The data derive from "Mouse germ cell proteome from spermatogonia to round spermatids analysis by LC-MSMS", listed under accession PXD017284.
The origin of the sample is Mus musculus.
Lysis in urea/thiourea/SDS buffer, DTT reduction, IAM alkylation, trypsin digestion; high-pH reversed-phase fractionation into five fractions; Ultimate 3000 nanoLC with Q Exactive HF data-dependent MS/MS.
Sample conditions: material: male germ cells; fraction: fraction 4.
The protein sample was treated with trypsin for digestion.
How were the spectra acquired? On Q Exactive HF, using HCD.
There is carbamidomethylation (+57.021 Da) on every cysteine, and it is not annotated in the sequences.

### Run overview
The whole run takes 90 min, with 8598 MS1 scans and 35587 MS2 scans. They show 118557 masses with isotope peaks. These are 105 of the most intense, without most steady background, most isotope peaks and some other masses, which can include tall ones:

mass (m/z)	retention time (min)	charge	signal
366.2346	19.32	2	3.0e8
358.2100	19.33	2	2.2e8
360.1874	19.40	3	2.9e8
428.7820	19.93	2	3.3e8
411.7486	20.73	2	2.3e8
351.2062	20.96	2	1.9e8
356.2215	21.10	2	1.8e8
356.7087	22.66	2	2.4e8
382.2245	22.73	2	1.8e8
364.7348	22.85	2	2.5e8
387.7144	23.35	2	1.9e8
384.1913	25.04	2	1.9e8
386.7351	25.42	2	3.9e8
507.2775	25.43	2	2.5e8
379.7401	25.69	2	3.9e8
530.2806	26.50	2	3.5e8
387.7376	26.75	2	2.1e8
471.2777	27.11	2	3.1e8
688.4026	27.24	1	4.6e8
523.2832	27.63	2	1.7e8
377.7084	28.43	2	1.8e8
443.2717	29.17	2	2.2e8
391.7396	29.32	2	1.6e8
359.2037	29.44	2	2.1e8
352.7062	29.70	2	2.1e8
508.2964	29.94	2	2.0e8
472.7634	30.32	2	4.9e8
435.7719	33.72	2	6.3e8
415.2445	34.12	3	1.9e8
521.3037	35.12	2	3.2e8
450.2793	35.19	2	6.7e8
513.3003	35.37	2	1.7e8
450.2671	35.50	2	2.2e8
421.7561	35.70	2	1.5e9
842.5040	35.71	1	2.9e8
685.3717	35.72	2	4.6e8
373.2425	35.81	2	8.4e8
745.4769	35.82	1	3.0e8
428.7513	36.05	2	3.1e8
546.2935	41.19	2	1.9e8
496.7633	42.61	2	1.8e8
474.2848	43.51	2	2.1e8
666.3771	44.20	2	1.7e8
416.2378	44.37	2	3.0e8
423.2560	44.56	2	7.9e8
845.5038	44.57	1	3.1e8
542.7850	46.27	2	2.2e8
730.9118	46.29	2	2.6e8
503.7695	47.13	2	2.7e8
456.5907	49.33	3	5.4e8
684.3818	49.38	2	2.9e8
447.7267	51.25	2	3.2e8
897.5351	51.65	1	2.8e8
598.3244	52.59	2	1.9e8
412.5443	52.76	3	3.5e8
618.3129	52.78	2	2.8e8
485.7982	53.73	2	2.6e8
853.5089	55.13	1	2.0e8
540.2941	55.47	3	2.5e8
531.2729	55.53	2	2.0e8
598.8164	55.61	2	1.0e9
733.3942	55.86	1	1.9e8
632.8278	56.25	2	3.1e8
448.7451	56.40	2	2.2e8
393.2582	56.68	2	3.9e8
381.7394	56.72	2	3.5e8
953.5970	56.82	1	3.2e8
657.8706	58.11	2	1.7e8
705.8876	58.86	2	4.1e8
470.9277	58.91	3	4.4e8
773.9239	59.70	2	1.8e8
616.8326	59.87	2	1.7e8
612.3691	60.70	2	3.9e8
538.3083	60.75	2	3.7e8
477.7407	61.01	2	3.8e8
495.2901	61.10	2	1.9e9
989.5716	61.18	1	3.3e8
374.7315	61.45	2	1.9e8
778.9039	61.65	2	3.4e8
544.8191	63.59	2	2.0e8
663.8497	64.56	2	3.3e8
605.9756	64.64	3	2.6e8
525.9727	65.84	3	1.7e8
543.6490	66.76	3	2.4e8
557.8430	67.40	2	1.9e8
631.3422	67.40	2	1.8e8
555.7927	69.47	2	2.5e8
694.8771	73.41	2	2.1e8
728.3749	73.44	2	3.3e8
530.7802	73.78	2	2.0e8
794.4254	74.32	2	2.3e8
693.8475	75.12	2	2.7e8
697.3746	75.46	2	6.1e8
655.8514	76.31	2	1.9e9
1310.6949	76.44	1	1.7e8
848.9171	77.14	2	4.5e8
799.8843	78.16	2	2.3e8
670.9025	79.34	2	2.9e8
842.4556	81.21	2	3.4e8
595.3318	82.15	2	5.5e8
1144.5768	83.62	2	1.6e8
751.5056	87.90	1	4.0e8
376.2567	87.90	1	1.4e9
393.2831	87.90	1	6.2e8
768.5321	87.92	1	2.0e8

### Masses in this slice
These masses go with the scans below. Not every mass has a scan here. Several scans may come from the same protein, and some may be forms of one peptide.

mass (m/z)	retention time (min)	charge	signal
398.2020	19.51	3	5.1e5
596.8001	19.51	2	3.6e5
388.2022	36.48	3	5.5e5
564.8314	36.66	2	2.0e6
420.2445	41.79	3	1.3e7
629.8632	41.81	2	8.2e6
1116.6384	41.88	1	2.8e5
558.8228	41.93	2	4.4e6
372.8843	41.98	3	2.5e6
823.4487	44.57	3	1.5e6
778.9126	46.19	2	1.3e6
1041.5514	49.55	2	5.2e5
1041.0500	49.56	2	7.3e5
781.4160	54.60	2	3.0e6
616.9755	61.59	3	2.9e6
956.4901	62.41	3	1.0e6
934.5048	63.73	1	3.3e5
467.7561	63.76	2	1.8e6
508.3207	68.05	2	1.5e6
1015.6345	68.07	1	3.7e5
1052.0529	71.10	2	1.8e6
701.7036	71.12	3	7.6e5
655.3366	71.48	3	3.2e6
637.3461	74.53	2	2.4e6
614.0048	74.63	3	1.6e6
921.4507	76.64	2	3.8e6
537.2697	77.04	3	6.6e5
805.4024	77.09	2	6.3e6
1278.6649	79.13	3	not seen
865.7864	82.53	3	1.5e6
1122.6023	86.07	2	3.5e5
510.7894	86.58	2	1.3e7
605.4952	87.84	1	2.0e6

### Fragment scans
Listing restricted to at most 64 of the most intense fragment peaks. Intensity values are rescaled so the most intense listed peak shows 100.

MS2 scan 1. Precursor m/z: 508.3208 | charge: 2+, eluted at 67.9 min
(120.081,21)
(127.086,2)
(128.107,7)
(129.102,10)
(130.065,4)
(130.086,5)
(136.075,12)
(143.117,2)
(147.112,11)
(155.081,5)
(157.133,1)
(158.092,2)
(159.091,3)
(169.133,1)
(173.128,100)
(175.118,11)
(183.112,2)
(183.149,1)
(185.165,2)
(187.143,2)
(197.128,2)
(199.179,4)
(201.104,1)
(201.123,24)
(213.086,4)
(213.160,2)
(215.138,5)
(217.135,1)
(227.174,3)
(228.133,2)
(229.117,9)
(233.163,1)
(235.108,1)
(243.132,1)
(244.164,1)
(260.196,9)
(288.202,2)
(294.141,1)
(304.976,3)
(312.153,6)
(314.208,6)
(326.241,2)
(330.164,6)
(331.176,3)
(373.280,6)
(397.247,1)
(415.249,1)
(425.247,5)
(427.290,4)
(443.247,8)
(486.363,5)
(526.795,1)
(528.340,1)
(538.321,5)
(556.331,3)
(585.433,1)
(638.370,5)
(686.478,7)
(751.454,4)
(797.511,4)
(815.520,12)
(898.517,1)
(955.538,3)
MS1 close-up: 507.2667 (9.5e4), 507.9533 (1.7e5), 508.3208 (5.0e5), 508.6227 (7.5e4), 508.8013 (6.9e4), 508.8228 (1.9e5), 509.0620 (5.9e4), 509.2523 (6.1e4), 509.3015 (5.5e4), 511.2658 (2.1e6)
Ions assigned: [(147.112, "y1 +K"), (260.196, "y2 +I"), (373.280, "y3 +L"), (486.363, "y4 +L"), (585.433, "y5 +V"), (686.478, "y6 +T"), (815.520, "y7 +E"), (201.123, "b2 +SI"), (330.164, "b3 +E"), (129.102, "y1-H2O"), (130.086, "y1-NH3"), (797.511, "y7-H2O"), (183.112, "b2-H2O"), (312.153, "b3-H2O"), (173.128, "a2"), (185.165, "int VL-CO"), (199.179, "int LL-CO"), (213.160, "int VL"), (215.138, "int IE-CO"), (227.174, "int LL"), (243.132, "int IE"), (314.208, "int TVL"), (326.241, "int VLL"), (427.290, "int TVLL"), (443.247, "int IETV")]
First choice: SIETVLLIK, probability 99%
From: Structural maintenance of chromosomes protein 6 (Smc6, Q924W5)
Probable co-eluting peptide: VEIAGPGFINVHLR (3+), giving y1 175.118, b2 229.117, y2 288.202, y5 638.370, y6 751.454, y7 898.517, y8 955.538

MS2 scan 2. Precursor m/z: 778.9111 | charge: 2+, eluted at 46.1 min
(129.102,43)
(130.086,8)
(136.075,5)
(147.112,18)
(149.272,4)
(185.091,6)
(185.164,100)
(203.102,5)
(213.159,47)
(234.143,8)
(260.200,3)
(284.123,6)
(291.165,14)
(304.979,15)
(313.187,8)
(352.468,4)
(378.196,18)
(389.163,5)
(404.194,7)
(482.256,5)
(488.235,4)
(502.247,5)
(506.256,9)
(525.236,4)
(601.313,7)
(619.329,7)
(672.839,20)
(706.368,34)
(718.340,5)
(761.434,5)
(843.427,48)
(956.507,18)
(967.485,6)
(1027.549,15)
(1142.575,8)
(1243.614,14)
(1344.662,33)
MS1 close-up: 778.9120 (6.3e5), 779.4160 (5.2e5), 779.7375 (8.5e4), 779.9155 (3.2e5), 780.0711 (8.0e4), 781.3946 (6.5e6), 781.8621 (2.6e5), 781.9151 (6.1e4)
Ions assigned: [(147.112, "y1 +K"), (234.143, "y2 +S"), (291.165, "y3 +G"), (378.196, "y4 +S"), (506.256, "y5 +Q"), (619.329, "y6 +L"), (706.368, "y7 +S"), (843.427, "y8 +H"), (956.507, "y9 +L"), (1027.549, "y10 +A"), (1142.575, "y11 +D"), (1243.614, "y12 +T"), (1344.662, "y13 +T"), (672.839, "y13 2+"), (213.159, "b2 +VI"), (601.313, "b6"), (129.102, "y1-H2O"), (130.086, "y1-NH3"), (488.235, "y5-H2O"), (185.164, "a2"), (185.091, "int TT-H2O"), (203.102, "int TT"), (389.163, "int TTDA")]
First choice: VITTDALHSLQSGSK, probability 99%
From: Membrane-associated guanylate kinase, WW and PDZ domain-containing protein 1 (Magi1, Q6RHR9)

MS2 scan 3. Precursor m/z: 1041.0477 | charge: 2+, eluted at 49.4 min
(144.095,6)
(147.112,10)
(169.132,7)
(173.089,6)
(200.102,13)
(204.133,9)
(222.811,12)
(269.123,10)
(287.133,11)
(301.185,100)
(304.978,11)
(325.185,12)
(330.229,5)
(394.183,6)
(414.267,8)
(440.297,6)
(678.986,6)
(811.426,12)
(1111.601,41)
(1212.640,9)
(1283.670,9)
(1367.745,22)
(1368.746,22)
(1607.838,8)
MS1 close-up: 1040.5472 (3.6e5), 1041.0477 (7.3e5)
Ions assigned: [(147.112, "y1 +K"), (204.133, "y2 +G"), (301.185, "y3 +P"), (414.267, "y4 +L"), (1111.601, "y12"), (1212.640, "y13 +T"), (1283.670, "y14 +A"), (1607.838, "y17 +PVQ"), (200.102, "b2 +AQ"), (287.133, "b3 +S"), (269.123, "b3-H2O"), (173.089, "int AT"), (325.185, "int PVQ")]
First choice: AQSVSPVQATPSGGSAQLLPGK with an M+1 precursor, probability 90%
From: Protein capicua homolog (Cic, Q924A2)

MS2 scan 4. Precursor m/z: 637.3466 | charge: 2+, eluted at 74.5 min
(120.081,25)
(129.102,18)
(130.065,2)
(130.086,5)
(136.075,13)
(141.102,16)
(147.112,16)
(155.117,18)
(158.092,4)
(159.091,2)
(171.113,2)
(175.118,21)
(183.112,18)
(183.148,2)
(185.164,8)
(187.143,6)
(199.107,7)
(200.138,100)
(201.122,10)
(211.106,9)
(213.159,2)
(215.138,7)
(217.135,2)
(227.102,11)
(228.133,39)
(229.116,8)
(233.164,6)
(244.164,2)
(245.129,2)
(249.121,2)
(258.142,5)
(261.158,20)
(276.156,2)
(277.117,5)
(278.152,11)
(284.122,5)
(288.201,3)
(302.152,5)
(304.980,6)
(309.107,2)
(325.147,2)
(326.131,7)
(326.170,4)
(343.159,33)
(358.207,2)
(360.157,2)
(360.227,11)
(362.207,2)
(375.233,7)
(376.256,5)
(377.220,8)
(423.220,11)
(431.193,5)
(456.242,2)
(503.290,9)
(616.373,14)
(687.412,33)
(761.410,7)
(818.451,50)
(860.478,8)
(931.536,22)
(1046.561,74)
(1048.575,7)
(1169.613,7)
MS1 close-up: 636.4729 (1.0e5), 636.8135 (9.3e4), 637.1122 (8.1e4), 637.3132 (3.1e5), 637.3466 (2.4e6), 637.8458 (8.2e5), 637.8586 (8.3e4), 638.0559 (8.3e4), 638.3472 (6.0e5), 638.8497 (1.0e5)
Ions assigned: [(175.118, "y1 +R"), (288.201, "y2 +I"), (375.233, "y3 +S"), (503.290, "y4 +Q"), (616.373, "y5 +L"), (687.412, "y6 +A"), (818.451, "y7 +M"), (931.536, "y8 +I"), (1046.561, "y9 +D"), (228.133, "b2 +NI"), (343.159, "b3 +D"), (456.242, "b4 +I"), (158.092, "y1-NH3"), (358.207, "y3-NH3"), (211.106, "b2-NH3"), (325.147, "b3-H2O"), (326.131, "b3-NH3"), (200.138, "a2"), (183.112, "int SI-H2O"), (201.122, "int SI"), (217.135, "int IM-CO"), (229.116, "int ID"), (245.129, "int IM"), (360.157, "int DIM"), (431.193, "int DIMA")]
First choice: NIDIMALQSIR, probability 99%
From: MAX gene-associated protein (Mga, A2AWL7)

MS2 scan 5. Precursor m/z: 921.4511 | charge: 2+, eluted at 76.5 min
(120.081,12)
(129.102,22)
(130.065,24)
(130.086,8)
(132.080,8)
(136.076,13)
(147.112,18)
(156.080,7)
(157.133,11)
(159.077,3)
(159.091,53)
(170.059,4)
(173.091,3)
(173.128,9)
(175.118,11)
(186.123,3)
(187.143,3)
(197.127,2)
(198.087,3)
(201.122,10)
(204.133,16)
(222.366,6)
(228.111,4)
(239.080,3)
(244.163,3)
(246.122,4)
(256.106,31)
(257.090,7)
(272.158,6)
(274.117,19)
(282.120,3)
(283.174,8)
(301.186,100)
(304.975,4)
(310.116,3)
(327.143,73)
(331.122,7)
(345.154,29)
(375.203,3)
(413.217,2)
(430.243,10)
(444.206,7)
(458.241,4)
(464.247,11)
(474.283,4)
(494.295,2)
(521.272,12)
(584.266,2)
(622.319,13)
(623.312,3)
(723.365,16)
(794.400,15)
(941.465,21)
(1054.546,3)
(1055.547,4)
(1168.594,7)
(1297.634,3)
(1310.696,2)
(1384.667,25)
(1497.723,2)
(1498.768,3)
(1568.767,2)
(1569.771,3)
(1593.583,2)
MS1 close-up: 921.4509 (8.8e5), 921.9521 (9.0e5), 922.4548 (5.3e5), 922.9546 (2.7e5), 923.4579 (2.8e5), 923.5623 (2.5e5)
Ions assigned: [(147.112, "y1 +K"), (204.133, "y2 +G"), (301.186, "y3 +P"), (464.247, "y4 +Y"), (521.272, "y5 +G"), (622.319, "y6 +T"), (723.365, "y7 +T"), (794.400, "y8 +A"), (941.465, "y9 +F"), (1054.546, "y10 +L"), (1168.594, "y11 +N"), (1297.634, "y12 +E"), (1384.667, "y13 +S"), (274.117, "b2 +WS"), (345.154, "b3 +A"), (458.241, "b4 +I"), (129.102, "y1-H2O"), (130.086, "y1-NH3"), (186.123, "y2-H2O"), (283.174, "y3-H2O"), (256.106, "b2-H2O"), (327.143, "b3-H2O"), (246.122, "a2"), (430.243, "a4"), (159.077, "int SA"), (173.091, "int AT"), (173.128, "int IS-CO"), (201.122, "int IS"), (272.158, "int SAI"), (331.122, "int SEN"), (375.203, "int NLF"), (444.206, "int ISEN"), (120.081, "imm(F)"), (136.076, "imm(Y)"), (159.091, "imm(W)"), (1055.547, "y10 13C")]
First choice: WSAISENLFATTGYPGK, probability 99%
From: Nucleoporin Nup37 (Nup37, Q9CWU9)

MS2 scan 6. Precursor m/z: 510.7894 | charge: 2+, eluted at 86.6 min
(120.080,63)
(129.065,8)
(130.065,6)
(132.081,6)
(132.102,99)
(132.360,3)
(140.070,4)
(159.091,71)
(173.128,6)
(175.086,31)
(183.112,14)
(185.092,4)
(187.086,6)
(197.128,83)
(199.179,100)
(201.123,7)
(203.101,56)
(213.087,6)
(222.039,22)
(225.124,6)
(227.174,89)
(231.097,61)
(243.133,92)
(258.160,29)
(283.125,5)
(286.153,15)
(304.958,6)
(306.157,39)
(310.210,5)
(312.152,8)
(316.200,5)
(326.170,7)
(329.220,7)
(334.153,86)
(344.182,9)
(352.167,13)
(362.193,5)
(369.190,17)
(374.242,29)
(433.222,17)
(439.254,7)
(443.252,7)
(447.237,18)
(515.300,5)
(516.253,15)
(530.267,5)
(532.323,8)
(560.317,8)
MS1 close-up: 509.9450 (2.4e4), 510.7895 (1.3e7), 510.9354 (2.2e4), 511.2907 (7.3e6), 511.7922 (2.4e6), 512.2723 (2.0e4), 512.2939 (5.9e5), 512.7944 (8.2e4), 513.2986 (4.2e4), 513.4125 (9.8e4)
Ions assigned: [(132.102, "y1 +I"), (362.193, "y3 +TE"), (227.174, "b2 +LL"), (374.242, "b3 +F"), (560.317, "b4 +W"), (243.133, "y2-H2O"), (344.182, "y3-H2O"), (443.252, "y4-H2O"), (199.179, "a2"), (532.323, "a4"), (173.128, "int VT-CO"), (183.112, "int VT-H2O"), (201.123, "int VT"), (203.101, "int TE-CO"), (213.087, "int TE-H2O"), (231.097, "int TE"), (258.160, "int WV-CO"), (286.153, "int WV"), (306.157, "int FW-CO"), (334.153, "int FW"), (433.222, "int FWV"), (447.237, "int LFW"), (120.080, "imm(F)"), (159.091, "imm(W)")]
First choice: LLFWVTEI, probability 95%
From: Nucleoporin Nup37 (Nup37, Q9CWU9)

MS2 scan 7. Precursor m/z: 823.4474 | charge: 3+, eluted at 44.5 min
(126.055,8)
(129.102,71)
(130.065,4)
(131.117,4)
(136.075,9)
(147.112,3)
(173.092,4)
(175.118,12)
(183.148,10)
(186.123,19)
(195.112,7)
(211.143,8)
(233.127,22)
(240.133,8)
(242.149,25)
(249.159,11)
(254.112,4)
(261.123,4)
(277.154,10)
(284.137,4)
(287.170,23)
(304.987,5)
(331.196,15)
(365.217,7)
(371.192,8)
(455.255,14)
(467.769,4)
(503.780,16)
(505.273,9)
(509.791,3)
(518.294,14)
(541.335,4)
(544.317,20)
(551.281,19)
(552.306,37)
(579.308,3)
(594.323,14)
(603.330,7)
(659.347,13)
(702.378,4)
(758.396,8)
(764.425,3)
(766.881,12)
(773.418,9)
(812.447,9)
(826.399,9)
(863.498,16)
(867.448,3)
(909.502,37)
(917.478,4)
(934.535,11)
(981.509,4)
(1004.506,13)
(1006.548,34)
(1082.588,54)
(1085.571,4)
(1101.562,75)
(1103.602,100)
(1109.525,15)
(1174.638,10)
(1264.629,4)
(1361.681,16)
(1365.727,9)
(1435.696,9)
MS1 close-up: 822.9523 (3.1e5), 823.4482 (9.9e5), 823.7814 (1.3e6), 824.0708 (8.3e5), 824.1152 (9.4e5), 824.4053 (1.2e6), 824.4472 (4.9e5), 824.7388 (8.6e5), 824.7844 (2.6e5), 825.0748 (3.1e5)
Ions assigned: [(147.112, "y1 +K"), (331.196, "y3 +PS"), (541.335, "y5 +PL"), (812.447, "y8 +PSS"), (909.502, "y9 +P"), (455.255, "y9 2+"), (1006.548, "y10 +P"), (503.780, "y10 2+"), (1103.602, "y11 +P"), (552.306, "y11 2+"), (1174.638, "y12 +A"), (242.149, "b2 +LQ"), (371.192, "b3 +E"), (764.425, "b7"), (863.498, "b8 +V"), (934.535, "b9 +A"), (467.769, "b9 2+"), (518.294, "b10 2+ +T"), (1365.727, "b14"), (129.102, "y1-H2O"), (579.308, "b5-NH3"), (603.330, "b12-H2O 2+"), (1004.506, "b21-NH3 2+"), (173.092, "int AT"), (183.148, "int PL-CO"), (195.112, "int PP"), (211.143, "int PL"), (240.133, "int AAP"), (365.217, "int PPAV")]
First choice: LQEKPPAVATSTAAPPPPSSPLPSK, probability 99%
From: Ubiquitin-associated protein 2-like (Ubap2l, Q80X50)

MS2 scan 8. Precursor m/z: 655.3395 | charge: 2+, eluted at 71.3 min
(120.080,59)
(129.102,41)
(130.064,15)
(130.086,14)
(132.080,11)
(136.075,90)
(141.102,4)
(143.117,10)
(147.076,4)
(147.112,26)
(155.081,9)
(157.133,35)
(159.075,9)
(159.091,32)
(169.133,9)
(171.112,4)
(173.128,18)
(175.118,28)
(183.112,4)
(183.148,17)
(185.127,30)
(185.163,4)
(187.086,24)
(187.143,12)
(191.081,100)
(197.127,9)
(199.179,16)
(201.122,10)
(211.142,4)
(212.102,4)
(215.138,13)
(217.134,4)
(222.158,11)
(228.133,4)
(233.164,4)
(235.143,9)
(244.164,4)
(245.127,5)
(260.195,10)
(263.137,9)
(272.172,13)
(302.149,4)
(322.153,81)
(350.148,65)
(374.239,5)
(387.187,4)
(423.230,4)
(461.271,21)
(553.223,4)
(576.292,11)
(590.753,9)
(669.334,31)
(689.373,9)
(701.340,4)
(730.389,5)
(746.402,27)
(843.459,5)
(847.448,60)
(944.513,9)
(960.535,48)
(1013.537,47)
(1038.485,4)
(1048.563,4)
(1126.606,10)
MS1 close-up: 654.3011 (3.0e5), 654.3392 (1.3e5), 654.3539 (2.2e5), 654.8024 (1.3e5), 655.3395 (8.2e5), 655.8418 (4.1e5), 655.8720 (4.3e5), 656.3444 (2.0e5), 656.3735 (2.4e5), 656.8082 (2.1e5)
Ions assigned: [(147.112, "y1 +K"), (260.195, "y2 +L"), (374.239, "y3 +N"), (461.271, "y4 +S"), (576.292, "y5 +D"), (689.373, "y6 +L"), (746.402, "y7 +G"), (847.448, "y8 +T"), (960.535, "y9 +I"), (350.148, "b2 +YW"), (129.102, "y1-H2O"), (130.086, "y1-NH3"), (322.153, "a2"), (143.117, "int GL-CO"), (159.075, "int TG"), (171.112, "int GL"), (187.143, "int IT-CO"), (197.127, "int IT-H2O"), (215.138, "int IT"), (228.133, "int NL"), (387.187, "int TGLD"), (136.075, "imm(Y)"), (159.091, "imm(W)")]
First choice: YWITGLDSNLK, probability 99%
From: MAX gene-associated protein (Mga, A2AWL7)

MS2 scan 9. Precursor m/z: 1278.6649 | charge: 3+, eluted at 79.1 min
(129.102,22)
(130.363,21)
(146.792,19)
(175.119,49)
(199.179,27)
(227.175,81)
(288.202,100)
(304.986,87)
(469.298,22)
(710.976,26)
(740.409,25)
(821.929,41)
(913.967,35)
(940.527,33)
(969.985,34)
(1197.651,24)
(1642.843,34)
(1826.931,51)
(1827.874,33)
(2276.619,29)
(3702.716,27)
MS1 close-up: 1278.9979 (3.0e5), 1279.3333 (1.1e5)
Ions assigned: [(175.119, "y1 +R"), (288.202, "y2 +L"), (740.409, "y6"), (940.527, "y8 +SL"), (1197.651, "y11 +SGI"), (1642.843, "y15"), (821.929, "y15 2+"), (1826.931, "y17 +PS"), (913.967, "y17 2+"), (227.175, "b2 +LL"), (469.298, "b4 +LE"), (199.179, "a2")]
First choice: LLLENQGEAGGSLGSQPLLQPSPYGQSGISLSHLDLR with an M+2 precursor, probability 90%
From: Signal transducer and transcription activator 6 (Stat6, P52633)

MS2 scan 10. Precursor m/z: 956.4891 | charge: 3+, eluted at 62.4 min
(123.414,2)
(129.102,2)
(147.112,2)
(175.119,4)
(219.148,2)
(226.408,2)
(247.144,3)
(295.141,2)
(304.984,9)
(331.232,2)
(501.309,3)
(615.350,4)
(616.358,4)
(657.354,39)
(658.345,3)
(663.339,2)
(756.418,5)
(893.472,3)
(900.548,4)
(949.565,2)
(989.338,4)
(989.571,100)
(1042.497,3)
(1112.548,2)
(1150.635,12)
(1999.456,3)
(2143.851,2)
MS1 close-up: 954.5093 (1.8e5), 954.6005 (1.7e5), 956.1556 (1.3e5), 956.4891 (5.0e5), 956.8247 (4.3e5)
Ions assigned: -
First choice: no reliable match

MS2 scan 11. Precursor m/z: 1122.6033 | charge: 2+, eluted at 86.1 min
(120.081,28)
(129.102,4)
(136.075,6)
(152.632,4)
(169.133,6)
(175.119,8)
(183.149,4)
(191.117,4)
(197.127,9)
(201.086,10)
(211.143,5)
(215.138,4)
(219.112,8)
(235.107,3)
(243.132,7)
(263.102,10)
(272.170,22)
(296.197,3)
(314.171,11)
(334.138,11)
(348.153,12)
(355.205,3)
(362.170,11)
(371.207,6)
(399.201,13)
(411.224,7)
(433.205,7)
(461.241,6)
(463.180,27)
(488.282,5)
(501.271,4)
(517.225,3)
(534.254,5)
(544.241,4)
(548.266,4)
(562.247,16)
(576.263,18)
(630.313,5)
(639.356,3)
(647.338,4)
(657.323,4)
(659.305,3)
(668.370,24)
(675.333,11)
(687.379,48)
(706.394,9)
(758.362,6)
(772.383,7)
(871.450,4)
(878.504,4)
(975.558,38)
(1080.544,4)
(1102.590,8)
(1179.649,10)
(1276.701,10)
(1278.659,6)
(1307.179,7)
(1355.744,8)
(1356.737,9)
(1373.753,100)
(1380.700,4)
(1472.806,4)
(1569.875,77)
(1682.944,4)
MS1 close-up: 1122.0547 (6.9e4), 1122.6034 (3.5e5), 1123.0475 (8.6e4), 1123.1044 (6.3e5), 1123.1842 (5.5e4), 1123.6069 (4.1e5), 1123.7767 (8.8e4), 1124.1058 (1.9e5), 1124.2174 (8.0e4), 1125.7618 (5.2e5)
Ions assigned: [(175.119, "y1 +R"), (272.170, "y2 +P"), (668.370, "y6"), (878.504, "y8 +PI"), (975.558, "y9 +P"), (1179.649, "y11 +GF"), (1276.701, "y12 +P"), (1373.753, "y13 +P"), (687.379, "y13 2+"), (1472.806, "y14 +V"), (1569.875, "y15 +P"), (1682.944, "y16 +L"), (362.170, "b3 +VDF"), (433.205, "b4 +A"), (562.247, "b5 +E"), (675.333, "b6 +L"), (772.383, "b7 +P"), (871.450, "b8 +V"), (1355.744, "y13-H2O"), (1356.737, "y13-NH3"), (544.241, "b5-H2O"), (657.323, "b6-H2O"), (534.254, "a5"), (647.338, "a6"), (169.133, "int PV-CO"), (183.149, "int LP-CO"), (191.117, "int FA-CO"), (197.127, "int PV"), (201.086, "int AE"), (211.143, "int LP"), (215.138, "int EL-CO"), (219.112, "int FA"), (235.107, "int DF-CO"), (243.132, "int EL"), (263.102, "int DF"), (314.171, "int AEL"), (334.138, "int DFA"), (348.153, "int FAE"), (399.201, "int PPGF"), (411.224, "int AELP"), (463.180, "int DFAE"), (120.081, "imm(F)")]
First choice: VDFAELPVPPGFPPIPGLEPR, probability 99%
From: Coiled-coil and C2 domain-containing protein 1B (Cc2d1b, Q8BRN9)

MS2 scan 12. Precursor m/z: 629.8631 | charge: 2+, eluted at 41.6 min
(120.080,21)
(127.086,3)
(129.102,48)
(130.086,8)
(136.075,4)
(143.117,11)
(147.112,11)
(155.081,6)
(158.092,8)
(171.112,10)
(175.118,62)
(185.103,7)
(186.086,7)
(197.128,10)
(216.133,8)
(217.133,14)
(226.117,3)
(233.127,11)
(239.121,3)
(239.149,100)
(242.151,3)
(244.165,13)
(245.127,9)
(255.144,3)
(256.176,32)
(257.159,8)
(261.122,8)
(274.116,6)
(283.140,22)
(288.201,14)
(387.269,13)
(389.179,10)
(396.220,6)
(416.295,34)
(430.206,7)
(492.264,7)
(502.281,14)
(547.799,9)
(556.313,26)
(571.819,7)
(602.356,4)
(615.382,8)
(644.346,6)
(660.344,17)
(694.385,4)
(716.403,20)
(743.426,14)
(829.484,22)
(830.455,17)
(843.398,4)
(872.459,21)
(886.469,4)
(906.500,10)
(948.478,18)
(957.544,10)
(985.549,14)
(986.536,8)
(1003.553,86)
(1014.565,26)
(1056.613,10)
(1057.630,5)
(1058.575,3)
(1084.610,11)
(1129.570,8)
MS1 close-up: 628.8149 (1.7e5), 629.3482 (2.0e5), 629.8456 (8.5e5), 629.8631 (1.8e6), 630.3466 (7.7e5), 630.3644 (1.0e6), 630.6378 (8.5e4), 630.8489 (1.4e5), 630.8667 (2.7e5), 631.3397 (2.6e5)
Ions assigned: [(175.118, "y1 +R"), (387.269, "y3 +LV"), (615.382, "y5 +VE"), (906.500, "y7 +YQ"), (1003.553, "y8 +P"), (502.281, "y8 2+"), (256.176, "b2 +VR"), (644.346, "b5 +PYQ"), (872.459, "b7 +VE"), (985.549, "b8 +L"), (1084.610, "b9 +V"), (158.092, "y1-NH3"), (257.159, "y2-NH3"), (571.819, "y9-NH3 2+"), (239.149, "b2-NH3"), (1056.613, "a9"), (233.127, "int PY-CO"), (261.122, "int PY"), (389.179, "int PYQ"), (136.075, "imm(Y)")]
First choice: VRPYQVELVR, probability 99%
From: Elongator complex protein 3 (Elp3, Q9CZX0)
Probable co-eluting peptide: FPGQLNADLRK (2+), giving y1 147.112, b2 245.127, y3 416.295, b4 430.206, y5 602.356, y6 716.403, y7 829.484, b8 843.398, y8 957.544, y9 1014.565

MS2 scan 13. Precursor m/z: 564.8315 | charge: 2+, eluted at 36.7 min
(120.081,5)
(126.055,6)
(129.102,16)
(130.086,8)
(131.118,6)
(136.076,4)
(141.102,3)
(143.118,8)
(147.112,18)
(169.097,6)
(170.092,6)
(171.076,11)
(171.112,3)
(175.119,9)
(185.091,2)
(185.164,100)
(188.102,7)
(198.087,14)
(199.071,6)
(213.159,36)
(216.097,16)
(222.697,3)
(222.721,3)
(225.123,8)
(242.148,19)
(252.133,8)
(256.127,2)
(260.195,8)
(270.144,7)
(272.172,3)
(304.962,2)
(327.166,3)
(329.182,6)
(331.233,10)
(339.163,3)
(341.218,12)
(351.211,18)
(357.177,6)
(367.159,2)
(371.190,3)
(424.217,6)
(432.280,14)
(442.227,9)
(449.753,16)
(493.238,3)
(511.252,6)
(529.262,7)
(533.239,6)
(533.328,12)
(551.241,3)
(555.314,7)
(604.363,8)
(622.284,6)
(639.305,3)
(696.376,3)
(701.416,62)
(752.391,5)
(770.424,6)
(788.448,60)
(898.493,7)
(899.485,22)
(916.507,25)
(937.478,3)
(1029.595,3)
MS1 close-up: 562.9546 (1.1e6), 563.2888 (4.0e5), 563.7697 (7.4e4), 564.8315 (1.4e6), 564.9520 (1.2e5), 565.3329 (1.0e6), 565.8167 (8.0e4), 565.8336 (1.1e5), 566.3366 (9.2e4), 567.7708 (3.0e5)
Ions assigned: [(147.112, "y1 +K"), (260.195, "y2 +L"), (331.233, "y3 +A"), (432.280, "y4 +T"), (533.328, "y5 +T"), (604.363, "y6 +A"), (701.416, "y7 +P"), (351.211, "y7 2+"), (788.448, "y8 +S"), (916.507, "y9 +Q"), (1029.595, "y10 +L"), (213.159, "b2 +VL"), (341.218, "b3 +Q"), (129.102, "y1-H2O"), (130.086, "y1-NH3"), (898.493, "y9-H2O"), (899.485, "y9-NH3"), (449.753, "y9-H2O 2+"), (185.164, "a2"), (141.102, "int PA-CO"), (169.097, "int PA"), (185.091, "int SP"), (188.102, "int QS-CO"), (198.087, "int QS-H2O"), (216.097, "int QS"), (242.148, "int LQ"), (252.133, "int PAT-H2O"), (256.127, "int SPA"), (270.144, "int PAT"), (329.182, "int LQS"), (357.177, "int SPAT"), (371.190, "int PATT"), (442.227, "int PATTA"), (555.314, "int PATTAL")]
First choice: VLQSPATTALK, probability 99%
From: Polyribonucleotide nucleotidyltransferase 1, mitochondrial (Pnpt1, Q8K1R3)

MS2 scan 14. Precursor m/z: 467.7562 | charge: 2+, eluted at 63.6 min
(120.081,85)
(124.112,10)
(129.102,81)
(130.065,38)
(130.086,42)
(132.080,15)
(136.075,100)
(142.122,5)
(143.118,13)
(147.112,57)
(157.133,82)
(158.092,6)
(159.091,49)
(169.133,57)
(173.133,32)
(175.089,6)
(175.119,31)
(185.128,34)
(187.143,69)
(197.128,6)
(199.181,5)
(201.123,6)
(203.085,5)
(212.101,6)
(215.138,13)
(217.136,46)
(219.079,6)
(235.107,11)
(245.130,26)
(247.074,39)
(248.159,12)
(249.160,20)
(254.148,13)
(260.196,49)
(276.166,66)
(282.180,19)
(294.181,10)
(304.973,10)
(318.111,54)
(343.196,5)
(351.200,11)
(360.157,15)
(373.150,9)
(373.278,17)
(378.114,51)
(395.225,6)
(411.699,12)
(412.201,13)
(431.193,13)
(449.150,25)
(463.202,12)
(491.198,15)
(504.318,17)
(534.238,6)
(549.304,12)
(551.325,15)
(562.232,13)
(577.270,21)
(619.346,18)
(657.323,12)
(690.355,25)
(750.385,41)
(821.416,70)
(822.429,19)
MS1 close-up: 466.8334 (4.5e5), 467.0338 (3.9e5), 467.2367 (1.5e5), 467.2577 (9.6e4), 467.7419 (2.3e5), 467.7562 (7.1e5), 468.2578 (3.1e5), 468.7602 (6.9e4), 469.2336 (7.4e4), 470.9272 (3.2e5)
Ions assigned: [(147.112, "y1 +K"), (260.196, "y2 +L"), (373.278, "y3 +I"), (504.318, "y4 +M"), (619.346, "y5 +D"), (750.385, "y6 +M"), (821.416, "y7 +A"), (185.128, "b2 +IA"), (431.193, "b4 +MD"), (562.232, "b5 +M"), (129.102, "y1-H2O"), (130.086, "y1-NH3"), (157.133, "a2"), (534.238, "a5"), (318.111, "int AMD"), (360.157, "int DMI"), (378.114, "int MDM"), (449.150, "int AMDM"), (491.198, "int MDMI")]
First choice: IAMDMILK, probability 99%
From: Structural maintenance of chromosomes protein 6 (Smc6, Q924W5)

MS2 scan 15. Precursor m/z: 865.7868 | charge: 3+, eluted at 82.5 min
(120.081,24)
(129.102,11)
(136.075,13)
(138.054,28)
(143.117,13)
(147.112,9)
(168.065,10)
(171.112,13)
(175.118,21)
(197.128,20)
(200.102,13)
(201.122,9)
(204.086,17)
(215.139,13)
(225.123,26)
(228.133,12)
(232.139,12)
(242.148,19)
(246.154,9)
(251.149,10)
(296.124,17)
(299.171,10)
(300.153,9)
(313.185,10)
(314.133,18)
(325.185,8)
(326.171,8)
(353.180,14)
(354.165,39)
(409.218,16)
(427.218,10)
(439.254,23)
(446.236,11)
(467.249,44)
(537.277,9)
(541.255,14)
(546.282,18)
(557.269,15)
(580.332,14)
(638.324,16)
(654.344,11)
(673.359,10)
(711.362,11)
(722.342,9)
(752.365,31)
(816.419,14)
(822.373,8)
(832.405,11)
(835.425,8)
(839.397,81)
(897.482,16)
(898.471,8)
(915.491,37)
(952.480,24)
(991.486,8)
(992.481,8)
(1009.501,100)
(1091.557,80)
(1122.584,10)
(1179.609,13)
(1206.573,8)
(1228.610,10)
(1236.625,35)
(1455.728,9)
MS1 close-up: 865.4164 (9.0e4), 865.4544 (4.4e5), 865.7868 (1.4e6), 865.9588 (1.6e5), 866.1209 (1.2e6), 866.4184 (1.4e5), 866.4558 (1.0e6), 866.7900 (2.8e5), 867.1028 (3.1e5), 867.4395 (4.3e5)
Ions assigned: [(147.112, "y1 +K"), (673.359, "y5"), (1091.557, "y9"), (546.282, "y9 2+"), (225.123, "b2 +[-17.0265]-QL"), (354.165, "b3 +E"), (467.249, "b4 +I"), (580.332, "b5 +L"), (129.102, "y1-H2O"), (537.277, "y9-H2O 2+"), (197.128, "a2"), (326.171, "a3"), (439.254, "a4"), (299.171, "int QGL"), (313.185, "int QLA"), (120.081, "imm(F)")]
First choice: [-17.0265]-QLEILQLAQAQGLDPPSHHFELK, probability 90%
From: Coiled-coil and C2 domain-containing protein 1B (Cc2d1b, Q8BRN9)

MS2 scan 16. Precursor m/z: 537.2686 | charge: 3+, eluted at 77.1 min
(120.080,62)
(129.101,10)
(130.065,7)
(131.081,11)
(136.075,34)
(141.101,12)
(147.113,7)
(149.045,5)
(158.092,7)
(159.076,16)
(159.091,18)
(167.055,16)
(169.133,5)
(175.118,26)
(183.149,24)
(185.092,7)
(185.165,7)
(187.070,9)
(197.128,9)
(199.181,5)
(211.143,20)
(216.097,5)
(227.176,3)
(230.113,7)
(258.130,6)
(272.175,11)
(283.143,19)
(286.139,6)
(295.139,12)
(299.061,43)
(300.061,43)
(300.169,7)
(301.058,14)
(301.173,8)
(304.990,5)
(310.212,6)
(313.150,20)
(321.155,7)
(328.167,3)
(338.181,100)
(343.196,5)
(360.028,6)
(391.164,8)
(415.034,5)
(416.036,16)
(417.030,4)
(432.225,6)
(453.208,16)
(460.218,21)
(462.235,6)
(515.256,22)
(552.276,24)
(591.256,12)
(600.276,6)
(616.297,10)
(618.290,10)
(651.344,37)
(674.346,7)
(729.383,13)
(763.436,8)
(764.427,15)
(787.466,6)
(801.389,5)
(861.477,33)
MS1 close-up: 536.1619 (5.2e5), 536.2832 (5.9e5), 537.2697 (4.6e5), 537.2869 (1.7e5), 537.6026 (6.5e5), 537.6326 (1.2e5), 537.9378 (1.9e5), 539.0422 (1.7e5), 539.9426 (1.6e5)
Ions assigned: [(175.118, "y1 +R"), (338.181, "y2 +Y"), (453.208, "y3 +D"), (552.276, "y4 +V"), (651.344, "y5 +V"), (764.427, "y6 +L"), (861.477, "y7 +P"), (159.076, "b2 +AS"), (618.290, "b6"), (158.092, "y1-NH3"), (321.155, "y2-NH3"), (600.276, "b6-H2O"), (131.081, "a2"), (183.149, "int PL-CO"), (185.092, "int SP"), (211.143, "int PL"), (216.097, "int SQ"), (295.139, "int PSQ-H2O"), (310.212, "int PLV"), (313.150, "int PSQ"), (460.218, "int PSQF"), (591.256, "int PSQFM"), (120.080, "imm(F)"), (136.075, "imm(Y)")]
First choice: ASPSQFMPLVVDYR, probability 99%
From: Polyribonucleotide nucleotidyltransferase 1, mitochondrial (Pnpt1, Q8K1R3)

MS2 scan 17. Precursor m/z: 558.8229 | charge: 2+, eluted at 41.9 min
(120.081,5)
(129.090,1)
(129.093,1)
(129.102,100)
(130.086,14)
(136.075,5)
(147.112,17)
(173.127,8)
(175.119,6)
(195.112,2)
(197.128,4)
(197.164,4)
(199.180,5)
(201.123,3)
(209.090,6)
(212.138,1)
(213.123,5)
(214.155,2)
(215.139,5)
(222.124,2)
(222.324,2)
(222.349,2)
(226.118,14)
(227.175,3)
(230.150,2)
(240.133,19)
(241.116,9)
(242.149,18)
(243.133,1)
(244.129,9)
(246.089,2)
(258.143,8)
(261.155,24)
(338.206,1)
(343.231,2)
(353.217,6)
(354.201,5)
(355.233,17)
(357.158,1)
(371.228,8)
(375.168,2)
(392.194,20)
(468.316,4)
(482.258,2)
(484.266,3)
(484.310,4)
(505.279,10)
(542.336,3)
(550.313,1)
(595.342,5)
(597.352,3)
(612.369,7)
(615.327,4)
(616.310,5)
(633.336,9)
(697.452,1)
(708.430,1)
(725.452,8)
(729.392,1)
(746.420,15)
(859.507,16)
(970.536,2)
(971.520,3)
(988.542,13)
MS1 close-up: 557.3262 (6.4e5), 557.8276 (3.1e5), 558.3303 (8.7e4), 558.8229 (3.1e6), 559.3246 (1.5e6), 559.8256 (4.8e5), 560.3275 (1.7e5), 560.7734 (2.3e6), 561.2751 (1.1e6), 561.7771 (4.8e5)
Ions assigned: [(147.112, "y1 +K"), (261.155, "y2 +N"), (392.194, "y3 +M"), (505.279, "y4 +I"), (633.336, "y5 +Q"), (746.420, "y6 +L"), (859.507, "y7 +I"), (988.542, "y8 +E"), (258.143, "b2 +KE"), (371.228, "b3 +I"), (484.310, "b4 +L"), (612.369, "b5 +Q"), (725.452, "b6 +I"), (970.536, "b8 +MN"), (129.102, "y1-H2O"), (130.086, "y1-NH3"), (244.129, "y2-NH3"), (375.168, "y3-NH3"), (616.310, "y5-NH3"), (729.392, "y6-NH3"), (971.520, "y8-NH3"), (240.133, "b2-H2O"), (241.116, "b2-NH3"), (353.217, "b3-H2O"), (354.201, "b3-NH3"), (595.342, "b5-NH3"), (708.430, "b6-NH3"), (230.150, "a2"), (343.231, "a3"), (550.313, "prec-NH3 2+"), (199.180, "int IL-CO"), (214.155, "int LQ-CO"), (215.139, "int EI-CO"), (227.175, "int IL"), (242.149, "int LQ"), (243.133, "int EI"), (246.089, "int MN"), (355.233, "int ILQ"), (468.316, "int ILQI")]
First choice: KEILQIMNK, probability 99%
From: Polyribonucleotide nucleotidyltransferase 1, mitochondrial (Pnpt1, Q8K1R3)

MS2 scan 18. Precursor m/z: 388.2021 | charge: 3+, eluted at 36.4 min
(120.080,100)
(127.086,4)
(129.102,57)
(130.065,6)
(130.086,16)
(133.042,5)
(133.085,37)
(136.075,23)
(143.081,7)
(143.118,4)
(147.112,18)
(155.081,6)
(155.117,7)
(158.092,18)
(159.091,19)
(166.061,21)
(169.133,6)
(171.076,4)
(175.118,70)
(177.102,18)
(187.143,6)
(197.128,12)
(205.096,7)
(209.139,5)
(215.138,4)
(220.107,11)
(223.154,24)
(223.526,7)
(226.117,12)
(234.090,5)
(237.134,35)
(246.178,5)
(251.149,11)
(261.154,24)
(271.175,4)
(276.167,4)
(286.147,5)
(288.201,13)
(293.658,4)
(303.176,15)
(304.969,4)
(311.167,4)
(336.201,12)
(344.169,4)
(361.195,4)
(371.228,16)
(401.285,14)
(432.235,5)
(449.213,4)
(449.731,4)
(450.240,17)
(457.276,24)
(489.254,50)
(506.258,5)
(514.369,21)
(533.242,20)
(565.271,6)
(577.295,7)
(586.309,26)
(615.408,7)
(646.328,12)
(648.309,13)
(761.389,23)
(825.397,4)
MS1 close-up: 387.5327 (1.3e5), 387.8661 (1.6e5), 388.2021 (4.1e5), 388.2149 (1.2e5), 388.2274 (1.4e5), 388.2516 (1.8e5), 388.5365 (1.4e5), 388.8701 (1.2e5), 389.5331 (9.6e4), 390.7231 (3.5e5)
Ions assigned: [(175.118, "y1 +R"), (361.195, "y2 +W"), (432.235, "y3 +A"), (489.254, "y4 +G"), (586.309, "y5 +P"), (293.658, "y5 2+"), (276.167, "b2 +KF"), (506.258, "b4 +ET"), (577.295, "b5 +A"), (158.092, "y1-NH3"), (344.169, "y2-NH3"), (226.117, "int APG"), (120.080, "imm(F)"), (159.091, "imm(W)")]
First choice: KFETAPGAWR, probability 99%
From: Ubiquitin-associated protein 2-like (Ubap2l, Q80X50)

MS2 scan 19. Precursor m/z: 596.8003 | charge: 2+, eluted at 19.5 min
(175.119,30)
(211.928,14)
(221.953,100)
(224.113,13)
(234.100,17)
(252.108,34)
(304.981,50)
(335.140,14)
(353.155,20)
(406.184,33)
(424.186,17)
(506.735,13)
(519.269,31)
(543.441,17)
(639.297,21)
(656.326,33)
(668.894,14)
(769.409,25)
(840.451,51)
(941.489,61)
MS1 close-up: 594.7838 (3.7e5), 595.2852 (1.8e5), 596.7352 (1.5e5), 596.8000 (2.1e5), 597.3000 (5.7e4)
Ions assigned: [(175.119, "y1 +R"), (406.184, "y3 +AC"), (519.269, "y4 +L"), (656.326, "y5 +H"), (769.409, "y6 +L"), (840.451, "y7 +A"), (941.489, "y8 +T"), (252.108, "b3 +GGH"), (353.155, "b4 +T"), (424.186, "b5 +A"), (639.297, "y5-NH3"), (234.100, "b3-H2O"), (335.140, "b4-H2O"), (224.113, "a3")]
First choice: GGHTALHLACR, probability 99%
From: NF-kappa-B inhibitor beta (Nfkbib, Q60778)

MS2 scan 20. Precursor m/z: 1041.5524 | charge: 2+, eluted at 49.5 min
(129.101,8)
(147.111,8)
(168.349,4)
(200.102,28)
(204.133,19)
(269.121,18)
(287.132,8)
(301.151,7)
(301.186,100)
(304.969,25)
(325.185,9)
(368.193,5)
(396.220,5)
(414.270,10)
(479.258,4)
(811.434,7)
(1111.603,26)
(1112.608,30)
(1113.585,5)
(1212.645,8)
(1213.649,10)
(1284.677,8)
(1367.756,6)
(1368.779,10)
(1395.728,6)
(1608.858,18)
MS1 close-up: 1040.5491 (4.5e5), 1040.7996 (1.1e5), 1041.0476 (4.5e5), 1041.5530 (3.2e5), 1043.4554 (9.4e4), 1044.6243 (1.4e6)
Ions assigned: [(147.111, "y1 +K"), (204.133, "y2 +G"), (301.186, "y3 +P"), (414.270, "y4 +L"), (1111.603, "y12"), (1212.645, "y13 +T"), (200.102, "b2 +AQ"), (287.132, "b3 +S"), (129.101, "y1-H2O"), (269.121, "b3-H2O"), (368.193, "b4-H2O"), (301.151, "int QAT"), (325.185, "int PVQ"), (396.220, "int PVQA"), (1112.608, "y12 13C"), (1213.649, "y13 13C")]
First choice: AQSVSPVQATPSGGSAQLLPGK with an M+2 precursor, probability 90%
From: Protein capicua homolog (Cic, Q924A2)

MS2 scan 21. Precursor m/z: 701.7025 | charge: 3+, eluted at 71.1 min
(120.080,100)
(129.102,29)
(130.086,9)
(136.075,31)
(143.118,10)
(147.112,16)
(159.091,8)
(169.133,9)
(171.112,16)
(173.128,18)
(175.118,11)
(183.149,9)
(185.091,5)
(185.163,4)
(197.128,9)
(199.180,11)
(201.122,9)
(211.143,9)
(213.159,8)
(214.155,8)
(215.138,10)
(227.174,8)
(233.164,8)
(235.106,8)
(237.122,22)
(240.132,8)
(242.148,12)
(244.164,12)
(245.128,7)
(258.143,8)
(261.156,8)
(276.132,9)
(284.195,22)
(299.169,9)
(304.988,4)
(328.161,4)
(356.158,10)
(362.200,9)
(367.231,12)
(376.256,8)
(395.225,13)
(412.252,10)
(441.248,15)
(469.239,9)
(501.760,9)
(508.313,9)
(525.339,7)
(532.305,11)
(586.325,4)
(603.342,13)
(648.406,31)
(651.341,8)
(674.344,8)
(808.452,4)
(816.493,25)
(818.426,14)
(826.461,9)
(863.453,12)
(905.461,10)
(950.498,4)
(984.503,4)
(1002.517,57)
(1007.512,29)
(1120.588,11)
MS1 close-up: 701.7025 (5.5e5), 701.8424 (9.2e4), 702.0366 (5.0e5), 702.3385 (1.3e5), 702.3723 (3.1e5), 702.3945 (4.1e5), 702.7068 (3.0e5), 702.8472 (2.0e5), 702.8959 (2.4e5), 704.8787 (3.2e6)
Ions assigned: [(147.112, "y1 +K"), (362.200, "y3 +SQ"), (532.305, "y5 +GL"), (603.342, "y6 +A"), (818.426, "y8 +SQ"), (905.461, "y9 +S"), (1002.517, "y10 +P"), (501.760, "y10 2+"), (242.148, "b2 +QL"), (299.169, "b3 +G"), (412.252, "b4 +I"), (525.339, "b5 +I"), (826.461, "b8 +VSD"), (129.102, "y1-H2O"), (130.086, "y1-NH3"), (258.143, "y2-NH3"), (984.503, "y10-H2O"), (395.225, "b4-NH3"), (508.313, "b5-NH3"), (808.452, "b8-H2O"), (214.155, "a2"), (173.128, "int LS-CO"), (185.091, "int PS"), (185.163, "int IV-CO"), (199.180, "int II-CO"), (201.122, "int LS"), (213.159, "int IV"), (227.174, "int II"), (276.132, "int FQ"), (120.080, "imm(F)")]
First choice: QLGIIVSDFQPSSQAGLSQK, probability 99%
From: Mediator of RNA polymerase II transcription subunit 10 (Med10, Q9CXU0)
Probable co-eluting peptide: VALIGSPVDLTYR (2+), giving b2 171.112, y1 175.118, b3 284.195, y7 863.453, y9 1007.512, y10 1120.588

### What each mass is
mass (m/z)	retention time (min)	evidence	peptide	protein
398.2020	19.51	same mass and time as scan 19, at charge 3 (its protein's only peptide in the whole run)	GGHTALHLACR	Nfkbib (rests on one peptide)
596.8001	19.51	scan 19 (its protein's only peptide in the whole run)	GGHTALHLACR	Nfkbib (rests on one peptide)
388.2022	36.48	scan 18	KFETAPGAWR	Ubap2l
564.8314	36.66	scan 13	VLQSPATTALK	Pnpt1
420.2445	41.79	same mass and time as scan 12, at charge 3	VRPYQVELVR	Elp3
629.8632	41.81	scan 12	VRPYQVELVR	Elp3
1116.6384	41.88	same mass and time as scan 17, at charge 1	KEILQIMNK	Pnpt1
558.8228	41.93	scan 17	KEILQIMNK	Pnpt1
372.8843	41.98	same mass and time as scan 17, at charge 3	KEILQIMNK	Pnpt1
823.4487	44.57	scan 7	LQEKPPAVATSTAAPPPPSSPLPSK	Ubap2l
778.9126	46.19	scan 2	VITTDALHSLQSGSK	Magi1
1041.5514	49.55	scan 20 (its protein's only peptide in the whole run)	AQSVSPVQATPSGGSAQLLPGK with an M+2 precursor	Cic (rests on one peptide)
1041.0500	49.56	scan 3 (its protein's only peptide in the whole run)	AQSVSPVQATPSGGSAQLLPGK with an M+1 precursor	Cic (rests on one peptide)
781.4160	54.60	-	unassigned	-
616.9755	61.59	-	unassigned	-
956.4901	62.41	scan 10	unassigned	-
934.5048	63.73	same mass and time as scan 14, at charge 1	IAMDMILK	Smc6
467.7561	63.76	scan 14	IAMDMILK	Smc6
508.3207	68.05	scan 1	SIETVLLIK	Smc6
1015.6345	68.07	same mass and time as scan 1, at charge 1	SIETVLLIK	Smc6
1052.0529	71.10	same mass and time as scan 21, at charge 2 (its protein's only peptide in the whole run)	QLGIIVSDFQPSSQAGLSQK	Med10 (rests on one peptide)
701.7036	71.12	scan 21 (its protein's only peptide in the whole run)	QLGIIVSDFQPSSQAGLSQK	Med10 (rests on one peptide)
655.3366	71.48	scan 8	YWITGLDSNLK	Mga
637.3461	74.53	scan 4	NIDIMALQSIR	Mga
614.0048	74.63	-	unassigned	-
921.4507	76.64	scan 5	WSAISENLFATTGYPGK	Nup37
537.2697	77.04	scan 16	ASPSQFMPLVVDYR	Pnpt1
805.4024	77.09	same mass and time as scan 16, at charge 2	ASPSQFMPLVVDYR	Pnpt1
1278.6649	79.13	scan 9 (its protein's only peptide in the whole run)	LLLENQGEAGGSLGSQPLLQPSPYGQSGISLSHLDLR with an M+2 precursor	Stat6 (rests on one peptide)
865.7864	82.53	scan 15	[-17.0265]-QLEILQLAQAQGLDPPSHHFELK	Cc2d1b
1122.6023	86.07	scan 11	VDFAELPVPPGFPPIPGLEPR	Cc2d1b
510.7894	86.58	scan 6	LLFWVTEI	Nup37
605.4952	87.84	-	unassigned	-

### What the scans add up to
- Scans 1 and 14: 2 peptides of Structural maintenance of chromosomes protein 6 (Smc6, Q924W5). These scans cover residues 613-621 and 1034-1041 of its 1097 residues.
- Scans 4 and 8: 2 peptides of MAX gene-associated protein (Mga, A2AWL7). These scans cover residues 110-120 and 2039-2049 of its 3003 residues.
- Scans 5 and 6: 2 peptides of Nucleoporin Nup37 (Nup37, Q9CWU9). These scans cover residues 259-275 and 319-326 of its 326 residues.
- Scans 7 and 18: 2 peptides of Ubiquitin-associated protein 2-like (Ubap2l, Q80X50). These scans cover residues 249-258 and 455-479 of its 1107 residues.
- Scans 11 and 15: 2 peptides of Coiled-coil and C2 domain-containing protein 1B (Cc2d1b, Q8BRN9). These scans cover residues 432-452 and 653-675 of its 848 residues.
- Scans 13, 16 and 17: 3 peptides of Polyribonucleotide nucleotidyltransferase 1, mitochondrial (Pnpt1, Q8K1R3). These scans cover residues 90-103, 583-591 and 751-761 of its 783 residues.